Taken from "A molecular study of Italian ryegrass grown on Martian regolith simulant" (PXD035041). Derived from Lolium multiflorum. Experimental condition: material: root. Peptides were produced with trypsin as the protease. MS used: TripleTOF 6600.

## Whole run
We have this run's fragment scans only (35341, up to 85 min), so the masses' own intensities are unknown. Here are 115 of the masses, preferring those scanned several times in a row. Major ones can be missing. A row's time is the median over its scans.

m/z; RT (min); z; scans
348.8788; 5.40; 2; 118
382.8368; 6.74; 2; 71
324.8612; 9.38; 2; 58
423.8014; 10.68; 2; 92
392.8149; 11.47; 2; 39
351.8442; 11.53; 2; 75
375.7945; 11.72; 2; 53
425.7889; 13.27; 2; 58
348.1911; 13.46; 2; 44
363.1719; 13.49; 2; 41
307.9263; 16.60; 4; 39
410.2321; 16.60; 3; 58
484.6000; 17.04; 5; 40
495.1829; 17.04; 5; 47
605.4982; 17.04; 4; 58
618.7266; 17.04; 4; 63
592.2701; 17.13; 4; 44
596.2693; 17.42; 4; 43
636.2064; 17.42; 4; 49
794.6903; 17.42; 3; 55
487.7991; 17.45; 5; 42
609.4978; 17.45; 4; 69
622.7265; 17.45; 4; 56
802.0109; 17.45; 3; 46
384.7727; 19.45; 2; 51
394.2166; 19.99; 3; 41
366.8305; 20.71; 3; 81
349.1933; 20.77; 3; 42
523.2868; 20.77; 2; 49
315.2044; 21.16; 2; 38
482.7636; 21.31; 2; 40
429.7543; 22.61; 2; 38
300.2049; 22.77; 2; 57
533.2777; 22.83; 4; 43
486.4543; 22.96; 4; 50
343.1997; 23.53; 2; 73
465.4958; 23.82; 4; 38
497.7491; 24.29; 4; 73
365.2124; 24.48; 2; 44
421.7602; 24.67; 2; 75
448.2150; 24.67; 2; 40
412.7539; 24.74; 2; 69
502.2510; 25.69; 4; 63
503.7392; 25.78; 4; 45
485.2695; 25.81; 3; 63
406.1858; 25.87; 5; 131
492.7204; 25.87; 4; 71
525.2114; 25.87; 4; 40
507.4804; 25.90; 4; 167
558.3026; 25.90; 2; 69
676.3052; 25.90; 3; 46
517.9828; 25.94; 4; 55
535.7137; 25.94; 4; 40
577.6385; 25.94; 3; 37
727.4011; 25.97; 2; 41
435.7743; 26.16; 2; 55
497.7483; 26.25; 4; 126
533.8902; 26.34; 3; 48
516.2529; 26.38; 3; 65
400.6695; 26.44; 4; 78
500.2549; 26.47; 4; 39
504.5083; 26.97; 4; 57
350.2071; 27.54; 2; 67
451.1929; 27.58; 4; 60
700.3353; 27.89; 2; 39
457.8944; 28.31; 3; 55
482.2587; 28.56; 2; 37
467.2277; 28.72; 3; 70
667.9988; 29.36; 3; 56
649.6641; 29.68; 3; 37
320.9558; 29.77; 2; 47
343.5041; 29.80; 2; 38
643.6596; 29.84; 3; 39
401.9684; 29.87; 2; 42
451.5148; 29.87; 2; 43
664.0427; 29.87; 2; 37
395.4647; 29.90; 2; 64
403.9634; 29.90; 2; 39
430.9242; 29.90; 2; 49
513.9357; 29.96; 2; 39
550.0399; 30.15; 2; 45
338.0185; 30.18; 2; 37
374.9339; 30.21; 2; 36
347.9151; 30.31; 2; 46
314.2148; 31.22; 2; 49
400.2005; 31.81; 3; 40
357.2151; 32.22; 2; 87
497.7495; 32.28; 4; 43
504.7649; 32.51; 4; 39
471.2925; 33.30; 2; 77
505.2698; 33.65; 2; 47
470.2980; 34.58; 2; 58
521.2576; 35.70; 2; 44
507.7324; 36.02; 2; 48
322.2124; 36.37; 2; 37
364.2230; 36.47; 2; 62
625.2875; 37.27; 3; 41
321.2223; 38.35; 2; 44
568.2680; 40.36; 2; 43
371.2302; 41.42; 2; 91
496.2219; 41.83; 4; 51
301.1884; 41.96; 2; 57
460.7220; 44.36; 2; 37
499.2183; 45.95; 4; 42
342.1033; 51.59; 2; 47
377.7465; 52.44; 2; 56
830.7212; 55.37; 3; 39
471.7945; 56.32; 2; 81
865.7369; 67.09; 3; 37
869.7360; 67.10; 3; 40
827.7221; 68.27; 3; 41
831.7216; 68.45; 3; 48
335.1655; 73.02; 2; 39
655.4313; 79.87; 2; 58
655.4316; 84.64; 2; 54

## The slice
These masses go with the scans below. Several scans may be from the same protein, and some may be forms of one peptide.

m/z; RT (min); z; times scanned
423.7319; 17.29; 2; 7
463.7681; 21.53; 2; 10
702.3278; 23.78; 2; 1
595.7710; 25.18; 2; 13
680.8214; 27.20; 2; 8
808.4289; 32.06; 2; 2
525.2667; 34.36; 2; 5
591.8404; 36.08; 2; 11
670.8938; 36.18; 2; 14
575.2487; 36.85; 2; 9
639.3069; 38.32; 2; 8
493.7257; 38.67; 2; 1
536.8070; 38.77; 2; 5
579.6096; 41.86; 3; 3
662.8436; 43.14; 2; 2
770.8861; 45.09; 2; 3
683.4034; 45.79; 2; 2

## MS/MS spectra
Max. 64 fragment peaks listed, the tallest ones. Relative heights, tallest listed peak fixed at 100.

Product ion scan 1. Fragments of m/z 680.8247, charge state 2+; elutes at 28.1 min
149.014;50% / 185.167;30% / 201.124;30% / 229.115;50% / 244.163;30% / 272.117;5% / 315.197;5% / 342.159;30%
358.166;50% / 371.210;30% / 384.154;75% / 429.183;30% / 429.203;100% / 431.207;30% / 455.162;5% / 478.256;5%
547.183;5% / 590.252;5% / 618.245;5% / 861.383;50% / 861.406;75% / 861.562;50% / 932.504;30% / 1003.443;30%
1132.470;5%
Suggested sequence: DLEAAPGGGDYAPK (99%)
Protein: Uncharacterized protein (QYE76_045101, A0AAD8TLX1)
Ions assigned:
- a2, 201.12
- b2, 229.12
- y2, 244.16
- internal EAA, 272.12
- y3, 315.20
- b3, 358.17
- internal PGGGD, 384.15
- b4, 429.20
- y9++, 431.21
- y4, 478.26
- y9, 861.41
- y11, 1003.44

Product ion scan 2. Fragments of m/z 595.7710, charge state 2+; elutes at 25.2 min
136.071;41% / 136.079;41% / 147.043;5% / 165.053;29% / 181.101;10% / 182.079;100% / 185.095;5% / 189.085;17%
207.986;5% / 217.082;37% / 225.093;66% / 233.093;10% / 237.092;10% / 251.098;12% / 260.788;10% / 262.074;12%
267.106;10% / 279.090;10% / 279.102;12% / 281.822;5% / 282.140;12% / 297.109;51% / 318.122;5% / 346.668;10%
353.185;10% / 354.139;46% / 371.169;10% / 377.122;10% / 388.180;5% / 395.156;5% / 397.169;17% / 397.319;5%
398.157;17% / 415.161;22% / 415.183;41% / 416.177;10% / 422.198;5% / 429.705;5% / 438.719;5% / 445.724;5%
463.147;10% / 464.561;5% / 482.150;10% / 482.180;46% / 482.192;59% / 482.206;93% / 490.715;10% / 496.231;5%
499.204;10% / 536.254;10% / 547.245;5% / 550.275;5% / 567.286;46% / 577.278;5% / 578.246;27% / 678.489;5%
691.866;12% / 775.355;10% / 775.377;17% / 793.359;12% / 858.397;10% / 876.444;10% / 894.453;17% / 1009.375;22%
Suggested sequence: SHEQLPTTDY (99%)
Protein: Aquaporin TIP1-1 (QYE76_070817, A0AAD8WG83)
Ions assigned:
- y1, 182.08
- internal TD-CO, 189.09
- internal TD, 217.08
- b2, 225.09
- internal HE, 267.11
- y2-H2O, 279.10
- y2, 297.11
- b6++, 346.67
- b3, 354.14
- b7-H2O++, 388.18
- y3, 398.16
- internal PTTD, 415.18
- b8-H2O++, 438.72
- b4, 482.21
- b9-H2O++, 496.23
- y4, 499.20
- b5-H2O, 577.28
- b5-NH3, 578.25
- b7-H2O, 775.38
- b7, 793.36
- b8-H2O, 876.44
- b8, 894.45

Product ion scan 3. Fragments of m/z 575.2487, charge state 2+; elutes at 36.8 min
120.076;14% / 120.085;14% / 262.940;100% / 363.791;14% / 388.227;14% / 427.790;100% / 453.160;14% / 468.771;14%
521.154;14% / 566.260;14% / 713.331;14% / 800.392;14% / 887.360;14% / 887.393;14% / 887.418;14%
Suggested sequence: FDSSFIDM(+31.99)R (70%); something unlisted (30%)
Protein: H(+)-transporting two-sector ATPase (QYE76_036411, A0AAD8VQ47), if the peptide is right
Ions assigned:
- y4, 566.26
- y5, 713.33
- y7, 887.39

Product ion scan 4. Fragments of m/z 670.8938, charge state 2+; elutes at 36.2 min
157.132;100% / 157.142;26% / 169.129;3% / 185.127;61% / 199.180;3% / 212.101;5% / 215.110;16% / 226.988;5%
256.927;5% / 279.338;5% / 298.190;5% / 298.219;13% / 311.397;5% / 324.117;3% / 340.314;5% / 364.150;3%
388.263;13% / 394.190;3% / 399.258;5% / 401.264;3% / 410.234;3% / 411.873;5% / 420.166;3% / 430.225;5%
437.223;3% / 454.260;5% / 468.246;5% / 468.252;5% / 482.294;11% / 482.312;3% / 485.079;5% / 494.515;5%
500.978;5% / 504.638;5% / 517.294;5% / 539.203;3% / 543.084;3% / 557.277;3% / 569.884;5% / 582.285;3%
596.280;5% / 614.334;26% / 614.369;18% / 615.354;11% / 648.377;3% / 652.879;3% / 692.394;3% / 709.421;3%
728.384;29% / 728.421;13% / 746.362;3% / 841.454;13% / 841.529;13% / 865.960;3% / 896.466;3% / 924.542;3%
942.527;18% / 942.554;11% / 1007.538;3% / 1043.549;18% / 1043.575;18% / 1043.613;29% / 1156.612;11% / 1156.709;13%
Suggested sequence: AILTTINPELQK (99%)
Protein: ATP synthase subunit alpha (QYE76_028873, A0AAD8QMS5)
Ions assigned:
- a2, 157.13
- b2, 185.13
- internal NP, 212.10
- b3, 298.22
- y3, 388.26
- b4, 399.26
- internal TTIN, 430.23
- internal PELQ, 468.25
- b5-H2O, 482.29
- y4, 517.29
- y5, 614.33
- b7-H2O, 709.42
- y6, 728.38
- y7, 841.45
- y8-H2O, 924.54
- y8, 942.53
- y9, 1043.58
- y10, 1156.61

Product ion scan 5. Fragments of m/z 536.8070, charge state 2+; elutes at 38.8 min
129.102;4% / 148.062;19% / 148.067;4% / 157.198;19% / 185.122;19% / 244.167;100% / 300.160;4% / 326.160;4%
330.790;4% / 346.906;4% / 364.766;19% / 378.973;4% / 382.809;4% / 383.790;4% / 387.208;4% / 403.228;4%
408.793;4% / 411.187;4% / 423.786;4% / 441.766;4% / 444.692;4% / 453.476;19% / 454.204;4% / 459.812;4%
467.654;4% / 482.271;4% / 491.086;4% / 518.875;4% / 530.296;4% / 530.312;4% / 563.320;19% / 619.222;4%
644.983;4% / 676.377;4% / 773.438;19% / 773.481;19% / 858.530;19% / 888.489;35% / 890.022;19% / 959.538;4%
Suggested sequence: LADPLGYVPK (99%)
Protein: assimilatory sulfite reductase (ferredoxin) (QYE76_014794, A0AAD8U5I7)
Ions assigned:
- y1-H2O, 129.10
- b2, 185.12
- y2, 244.17
- b3, 300.16
- internal PLGYV, 530.30
- y5, 563.32
- y6, 676.38
- y7, 773.44
- y8, 888.49
- y9, 959.54

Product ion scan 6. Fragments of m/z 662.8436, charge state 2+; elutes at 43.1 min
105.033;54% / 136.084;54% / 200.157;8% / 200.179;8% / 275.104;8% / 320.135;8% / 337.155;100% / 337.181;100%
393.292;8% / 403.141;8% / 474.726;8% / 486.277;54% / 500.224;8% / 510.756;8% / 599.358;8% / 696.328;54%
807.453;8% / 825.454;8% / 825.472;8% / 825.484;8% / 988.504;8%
Suggested sequence: (-17.03)-QPQYEPLPIEK (90%)
Protein: ATP synthase subunit alpha (QYE76_028873, A0AAD8QMS5)
Ions assigned:
- b3-NH3, 320.14
- b3, 337.16
- y4, 486.28
- b4, 500.22
- y5, 599.36
- y7-H2O, 807.45
- y7, 825.47
- y8, 988.50

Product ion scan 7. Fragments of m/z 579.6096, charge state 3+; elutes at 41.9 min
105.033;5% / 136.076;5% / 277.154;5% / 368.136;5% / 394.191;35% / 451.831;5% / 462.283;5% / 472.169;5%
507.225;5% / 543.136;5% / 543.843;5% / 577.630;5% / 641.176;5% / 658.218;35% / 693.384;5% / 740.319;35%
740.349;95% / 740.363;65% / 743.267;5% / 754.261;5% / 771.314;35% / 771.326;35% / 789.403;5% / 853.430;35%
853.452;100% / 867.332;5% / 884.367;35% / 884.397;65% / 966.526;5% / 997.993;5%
Suggested sequence: DNGM(+31.99)HALIIYDDLSK (35%); something unlisted (65%)
Protein: ATP synthase subunit alpha (QYE76_028873, A0AAD8QMS5), if the peptide is right
Ions assigned:
- immonium Y, 136.08
- internal IY, 277.15
- internal NGM(+31.99)H, 472.17
- b6, 658.22
- y6, 740.35
- b7, 771.31
- y7, 853.43
- b8, 884.40
- y8, 966.53

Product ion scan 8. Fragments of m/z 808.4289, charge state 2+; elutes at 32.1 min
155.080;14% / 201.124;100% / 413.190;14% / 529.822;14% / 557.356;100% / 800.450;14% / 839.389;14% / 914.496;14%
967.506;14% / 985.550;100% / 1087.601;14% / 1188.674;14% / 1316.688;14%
Suggested sequence: LSVETTANQDPLVTK (90%)
Protein: Superoxide dismutase (QYE76_010779, A0AAD8X4P9)
Ions assigned:
- b2, 201.12
- y5, 557.36
- y7, 800.45
- y8, 914.50
- y9-H2O, 967.51
- y9, 985.55
- y12, 1316.69

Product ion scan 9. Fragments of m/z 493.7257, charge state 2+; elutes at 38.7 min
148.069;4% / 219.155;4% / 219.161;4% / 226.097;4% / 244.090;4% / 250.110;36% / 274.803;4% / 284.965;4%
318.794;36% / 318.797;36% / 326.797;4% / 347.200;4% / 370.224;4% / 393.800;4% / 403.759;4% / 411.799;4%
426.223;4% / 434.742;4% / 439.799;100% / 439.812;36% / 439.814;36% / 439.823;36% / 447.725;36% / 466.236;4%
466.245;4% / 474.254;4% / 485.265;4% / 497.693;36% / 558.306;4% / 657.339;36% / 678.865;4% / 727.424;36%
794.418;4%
Suggested sequence: no peptide assigned

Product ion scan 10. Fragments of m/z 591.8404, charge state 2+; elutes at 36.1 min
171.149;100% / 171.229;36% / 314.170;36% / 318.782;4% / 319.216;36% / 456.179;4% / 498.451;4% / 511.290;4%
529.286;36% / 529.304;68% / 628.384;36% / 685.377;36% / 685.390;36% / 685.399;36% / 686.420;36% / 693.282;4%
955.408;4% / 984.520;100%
Suggested sequence: VVDALGVPIDGK (90%)
Protein: ATP synthase subunit alpha (QYE76_028873, A0AAD8QMS5)
Ions assigned:
- a2, 171.15
- b3, 314.17
- y5-H2O, 511.29
- y5, 529.30
- y6, 628.38
- y7, 685.39
- y10, 984.52

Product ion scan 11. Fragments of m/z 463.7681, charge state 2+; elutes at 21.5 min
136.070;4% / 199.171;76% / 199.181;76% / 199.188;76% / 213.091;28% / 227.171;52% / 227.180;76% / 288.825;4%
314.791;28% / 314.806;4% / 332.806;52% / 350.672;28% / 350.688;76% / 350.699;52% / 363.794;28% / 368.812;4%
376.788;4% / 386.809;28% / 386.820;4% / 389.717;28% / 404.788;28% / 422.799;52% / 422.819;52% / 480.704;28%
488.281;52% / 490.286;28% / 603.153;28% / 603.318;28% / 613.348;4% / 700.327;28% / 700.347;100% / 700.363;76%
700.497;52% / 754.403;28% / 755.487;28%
Suggested sequence: LLPDDVVR (65%); ILPDGVNAK (10%); something unlisted (25%)
More than one sequence is compatible with the scan.
Ions assigned under the best match:
- a2, 199.18
- b2, 227.17
- y6++, 350.69
- y4, 488.28
- y5, 603.32
- y6, 700.36

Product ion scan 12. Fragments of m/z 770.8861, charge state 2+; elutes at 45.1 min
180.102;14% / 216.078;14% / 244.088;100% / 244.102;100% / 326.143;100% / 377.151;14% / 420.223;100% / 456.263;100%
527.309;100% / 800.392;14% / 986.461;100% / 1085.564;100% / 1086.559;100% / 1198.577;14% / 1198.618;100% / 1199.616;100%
Suggested sequence: NEVIVADNFFTGSK (90%)
Protein: UDP-glucuronate decarboxylase (QYE76_068953, A0AAD8SH53)
Ions assigned:
- b2, 244.09
- b3-NH3, 326.14
- internal DNF, 377.15
- b4, 456.26
- y7, 800.39
- y9, 986.46
- y10, 1085.56
- y10 isotope, 1086.56
- y11, 1198.62
- y11 isotope, 1199.62

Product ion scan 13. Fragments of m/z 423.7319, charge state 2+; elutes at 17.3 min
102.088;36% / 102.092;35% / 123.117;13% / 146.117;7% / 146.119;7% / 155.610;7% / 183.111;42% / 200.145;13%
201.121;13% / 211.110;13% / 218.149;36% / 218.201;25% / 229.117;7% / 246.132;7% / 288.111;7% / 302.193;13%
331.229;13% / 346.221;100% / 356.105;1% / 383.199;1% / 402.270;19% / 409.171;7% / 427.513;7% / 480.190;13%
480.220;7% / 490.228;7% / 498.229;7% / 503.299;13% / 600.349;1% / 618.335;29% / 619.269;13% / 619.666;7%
Suggested sequence: EVDTAIAK (90%)
Protein: Pyruvate dehydrogenase E1 component subunit alpha (QYE76_029105, A0AAD8VF66)
Ions assigned:
- a2, 201.12
- b2-H2O, 211.11
- y2, 218.15
- b2, 229.12
- y3, 331.23
- y4, 402.27
- y6, 618.34

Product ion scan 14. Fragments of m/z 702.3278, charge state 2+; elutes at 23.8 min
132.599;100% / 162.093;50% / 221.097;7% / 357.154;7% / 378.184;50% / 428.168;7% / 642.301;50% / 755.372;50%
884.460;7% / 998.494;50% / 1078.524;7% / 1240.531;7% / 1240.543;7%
Suggested sequence: YGGGANELSSGYTK (90%)
Protein: Uncharacterized protein (QYE76_045101, A0AAD8TLX1)
Ions assigned:
- b2, 221.10
- y6, 642.30
- y7, 755.37
- y8, 884.46
- y9, 998.49
- b13-NH3, 1240.53
- y13, 1240.54

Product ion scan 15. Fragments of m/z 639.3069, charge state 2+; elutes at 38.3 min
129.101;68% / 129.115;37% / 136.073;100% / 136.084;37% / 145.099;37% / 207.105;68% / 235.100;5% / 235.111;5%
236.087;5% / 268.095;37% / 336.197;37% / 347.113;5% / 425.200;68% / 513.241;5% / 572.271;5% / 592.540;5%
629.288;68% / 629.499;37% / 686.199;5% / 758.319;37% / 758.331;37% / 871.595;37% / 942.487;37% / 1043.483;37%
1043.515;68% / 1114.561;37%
Suggested sequence: YATALEGFYDK (99%)
Protein: H(+)-transporting two-sector ATPase (QYE76_036411, A0AAD8VQ47)
Ions assigned:
- y1-H2O, 129.10
- immonium Y, 136.07
- a2, 207.11
- b2, 235.11
- y3, 425.20
- y9-H2O++, 513.24
- y4, 572.27
- y5, 629.29
- y6, 758.33
- y8, 942.49
- y9, 1043.52
- y10, 1114.56

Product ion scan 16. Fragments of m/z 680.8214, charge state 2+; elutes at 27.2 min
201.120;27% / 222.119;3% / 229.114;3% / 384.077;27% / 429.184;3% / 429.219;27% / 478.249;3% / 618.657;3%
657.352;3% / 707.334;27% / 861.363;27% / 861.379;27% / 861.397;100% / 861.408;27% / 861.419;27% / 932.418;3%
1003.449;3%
Same precursor as scan 1. Recurring here: scan 1's b2, y4, y9 and y11.
Suggested sequence: DLEAAPGGGDYAPK (90%)
Protein: Uncharacterized protein (QYE76_045101, A0AAD8TLX1)
Ions assigned:
- a2, 201.12
- b2, 229.11
- b4, 429.18
- y4, 478.25
- y7, 707.33
- y9, 861.41
- y10, 932.42
- y11, 1003.45

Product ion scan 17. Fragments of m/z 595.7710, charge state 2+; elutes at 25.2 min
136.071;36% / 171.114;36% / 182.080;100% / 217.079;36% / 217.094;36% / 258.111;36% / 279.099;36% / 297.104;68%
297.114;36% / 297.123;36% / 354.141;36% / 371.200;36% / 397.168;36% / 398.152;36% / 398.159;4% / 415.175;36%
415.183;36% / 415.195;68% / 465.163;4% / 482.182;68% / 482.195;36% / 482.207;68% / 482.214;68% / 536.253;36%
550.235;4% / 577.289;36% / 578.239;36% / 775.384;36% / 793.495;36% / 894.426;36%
The same precursor as scan 2 and at about the same time. Recurring here: that scan's b3, b4, y1, y2 and y3.
Suggested sequence: SHEQLPTTDY (99%)
Protein: Aquaporin TIP1-1 (QYE76_070817, A0AAD8WG83)
Ions assigned:
- y1, 182.08
- y2-H2O, 279.10
- y2, 297.10
- b3, 354.14
- y3, 398.16
- internal PTTD, 415.18
- b4-NH3, 465.16
- b4, 482.20
- b5-NH3, 578.24
- b7-H2O, 775.38
- b8, 894.43

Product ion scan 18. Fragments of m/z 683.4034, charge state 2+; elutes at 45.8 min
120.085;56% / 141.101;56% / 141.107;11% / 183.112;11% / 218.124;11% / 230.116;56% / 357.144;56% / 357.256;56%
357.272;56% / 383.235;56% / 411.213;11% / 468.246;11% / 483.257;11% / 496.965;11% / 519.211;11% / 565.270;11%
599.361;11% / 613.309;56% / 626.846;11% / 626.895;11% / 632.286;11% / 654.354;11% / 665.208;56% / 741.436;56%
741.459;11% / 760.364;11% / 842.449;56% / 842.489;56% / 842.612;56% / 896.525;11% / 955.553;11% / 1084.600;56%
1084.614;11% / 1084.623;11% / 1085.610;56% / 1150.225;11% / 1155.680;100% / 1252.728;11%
Suggested sequence: IPAEITAALEPIK (99%)
Protein: Methylenetetrahydrofolate reductase (QYE76_060897, A0AAD8S320)
Ions assigned:
- y3, 357.26
- b4, 411.21
- y5, 599.36
- y12++, 626.85
- y7, 741.46
- y8, 842.49
- y9, 955.55
- y10, 1084.62
- y11, 1155.68
- y12, 1252.73

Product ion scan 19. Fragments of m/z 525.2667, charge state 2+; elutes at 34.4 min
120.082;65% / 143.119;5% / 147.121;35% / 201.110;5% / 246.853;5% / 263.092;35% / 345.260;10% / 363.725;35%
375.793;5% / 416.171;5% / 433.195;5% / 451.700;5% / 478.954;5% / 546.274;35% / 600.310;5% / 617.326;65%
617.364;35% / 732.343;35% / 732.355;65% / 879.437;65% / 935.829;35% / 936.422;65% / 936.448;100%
Suggested sequence: FGIDALLDAD (65%); something unlisted (35%)
Protein: Uncharacterized protein (QYE76_048090, A0AAD8WZW5), if the peptide is right
Ions assigned:
- immonium F, 120.08
- b4, 433.20
- y5, 546.27
- b6, 617.33
- y7, 732.34

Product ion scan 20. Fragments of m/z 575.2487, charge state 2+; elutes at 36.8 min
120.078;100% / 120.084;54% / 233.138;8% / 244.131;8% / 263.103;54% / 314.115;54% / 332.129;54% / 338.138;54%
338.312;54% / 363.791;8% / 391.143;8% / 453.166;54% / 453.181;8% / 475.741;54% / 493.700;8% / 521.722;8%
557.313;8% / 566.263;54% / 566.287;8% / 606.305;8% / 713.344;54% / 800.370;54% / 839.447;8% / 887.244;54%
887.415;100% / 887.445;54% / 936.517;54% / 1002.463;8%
Suggested sequence: FDSSFIDM(+31.99)R (90%)
Protein: H(+)-transporting two-sector ATPase (QYE76_036411, A0AAD8VQ47)
Ions assigned:
- immonium F, 120.08
- b2, 263.10
- b3-H2O, 332.13
- y2, 338.14
- y3, 453.18
- y4, 566.26
- y5, 713.34
- y6, 800.37
- y7, 887.42
- y8, 1002.46

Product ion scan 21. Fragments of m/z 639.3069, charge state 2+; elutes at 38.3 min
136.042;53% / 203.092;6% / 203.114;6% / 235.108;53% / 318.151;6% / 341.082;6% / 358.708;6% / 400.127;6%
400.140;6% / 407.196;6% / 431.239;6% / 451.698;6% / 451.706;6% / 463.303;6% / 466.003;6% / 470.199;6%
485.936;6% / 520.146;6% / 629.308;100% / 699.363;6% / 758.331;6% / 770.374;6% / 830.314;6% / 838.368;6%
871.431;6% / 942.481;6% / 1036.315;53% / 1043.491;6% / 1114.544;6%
Same precursor as scan 15 and at about the same time. The peaks in common include scan 15's b2, y6, y8 and y10.
Suggested sequence: YATALEGFYDK (99%)
Protein: H(+)-transporting two-sector ATPase (QYE76_036411, A0AAD8VQ47)
Ions assigned:
- b2, 235.11
- b3-H2O, 318.15
- b4, 407.20
- y5, 629.31
- y6, 758.33
- y7, 871.43
- y8, 942.48
- y9, 1043.49
- y10, 1114.54

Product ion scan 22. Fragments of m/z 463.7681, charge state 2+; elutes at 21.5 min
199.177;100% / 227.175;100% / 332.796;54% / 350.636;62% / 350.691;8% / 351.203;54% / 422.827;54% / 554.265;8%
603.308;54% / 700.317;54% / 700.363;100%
Suggested sequence: LLPDDVVR (65%); something unlisted (35%)
Ions assigned:
- a2, 199.18
- b2, 227.18
- y6++, 350.69
- y5, 603.31
- y6, 700.36

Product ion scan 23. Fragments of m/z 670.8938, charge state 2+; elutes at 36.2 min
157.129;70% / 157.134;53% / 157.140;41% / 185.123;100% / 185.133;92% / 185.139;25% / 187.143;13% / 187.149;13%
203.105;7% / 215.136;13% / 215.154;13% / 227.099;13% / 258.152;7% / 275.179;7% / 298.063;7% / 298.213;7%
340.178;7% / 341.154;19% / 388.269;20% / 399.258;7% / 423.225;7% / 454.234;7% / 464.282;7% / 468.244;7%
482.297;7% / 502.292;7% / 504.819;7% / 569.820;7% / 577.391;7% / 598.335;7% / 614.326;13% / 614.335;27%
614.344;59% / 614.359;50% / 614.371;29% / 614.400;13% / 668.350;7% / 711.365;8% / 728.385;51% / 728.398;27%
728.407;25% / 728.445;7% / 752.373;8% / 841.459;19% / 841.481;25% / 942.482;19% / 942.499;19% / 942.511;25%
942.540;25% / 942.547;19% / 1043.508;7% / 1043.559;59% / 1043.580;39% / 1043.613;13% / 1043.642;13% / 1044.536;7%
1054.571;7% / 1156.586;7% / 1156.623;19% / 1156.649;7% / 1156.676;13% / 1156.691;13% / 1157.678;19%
Same precursor as scan 4 and at about the same time. Shared peaks include that scan's b2, b3, b4, y3, y5, y6, y8 and y9.
Suggested sequence: AILTTINPELQK (99%)
Protein: ATP synthase subunit alpha (QYE76_028873, A0AAD8QMS5)
Ions assigned:
- a2, 157.13
- b2, 185.13
- y2-NH3, 258.15
- y2, 275.18
- b3, 298.21
- y3, 388.27
- b4, 399.26
- internal INPE, 454.23
- internal PELQ, 468.24
- b5-H2O, 482.30
- y10-H2O++, 569.82
- y5, 614.34
- y6-NH3, 711.37
- y6, 728.40
- y7, 841.48
- y8, 942.54
- y9, 1043.58
- y10, 1156.65

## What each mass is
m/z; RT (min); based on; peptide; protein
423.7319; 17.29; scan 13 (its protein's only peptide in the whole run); EVDTAIAK; Pyruvate dehydrogenase E1 component subunit alpha (A0AAD8VF66) (rests on one peptide)
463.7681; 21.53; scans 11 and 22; LLPDDVVR (uncertain); -
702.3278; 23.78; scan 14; YGGGANELSSGYTK; Uncharacterized protein (A0AAD8TLX1)
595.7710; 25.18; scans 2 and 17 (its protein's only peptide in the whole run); SHEQLPTTDY; Aquaporin TIP1-1 (A0AAD8WG83) (rests on one peptide)
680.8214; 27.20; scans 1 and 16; DLEAAPGGGDYAPK; Uncharacterized protein (A0AAD8TLX1)
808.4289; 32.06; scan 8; LSVETTANQDPLVTK; Superoxide dismutase (A0AAD8X4P9)
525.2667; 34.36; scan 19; FGIDALLDAD (uncertain); Uncharacterized protein (A0AAD8WZW5), if the peptide is right
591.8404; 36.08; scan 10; VVDALGVPIDGK; ATP synthase subunit alpha (A0AAD8QMS5)
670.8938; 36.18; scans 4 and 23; AILTTINPELQK; ATP synthase subunit alpha (A0AAD8QMS5)
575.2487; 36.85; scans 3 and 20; FDSSFIDM(+31.99)R; H(+)-transporting two-sector ATPase (A0AAD8VQ47)
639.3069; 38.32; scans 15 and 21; YATALEGFYDK; H(+)-transporting two-sector ATPase (A0AAD8VQ47)
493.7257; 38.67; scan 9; not assigned; -
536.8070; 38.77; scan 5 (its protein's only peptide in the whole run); LADPLGYVPK; assimilatory sulfite reductase (ferredoxin) (A0AAD8U5I7) (rests on one peptide)
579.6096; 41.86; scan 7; DNGM(+31.99)HALIIYDDLSK (only a guess); ATP synthase subunit alpha (A0AAD8QMS5), if the peptide is right
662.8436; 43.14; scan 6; (-17.03)-QPQYEPLPIEK; ATP synthase subunit alpha (A0AAD8QMS5)
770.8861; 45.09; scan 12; NEVIVADNFFTGSK; UDP-glucuronate decarboxylase (A0AAD8SH53)
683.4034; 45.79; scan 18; IPAEITAALEPIK; Methylenetetrahydrofolate reductase (A0AAD8S320)

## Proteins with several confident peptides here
- Scans 1, 14 and 16: 2 peptides of Uncharacterized protein (QYE76_045101, A0AAD8TLX1). These scans cover residues 4-17 and 157-170 of its 289 residues.
- Scans 4, 6, 10 and 23: 3 peptides of ATP synthase subunit alpha (QYE76_028873, A0AAD8QMS5). These scans cover residues 109-120, 433-443 and 470-481 of its 509 residues. Scan 7 may belong here too.
- Scans 15, 20 and 21: 2 peptides of H(+)-transporting two-sector ATPase (QYE76_036411, A0AAD8VQ47). These scans cover residues 392-411 of its 555 residues. Scan 3 may belong here too.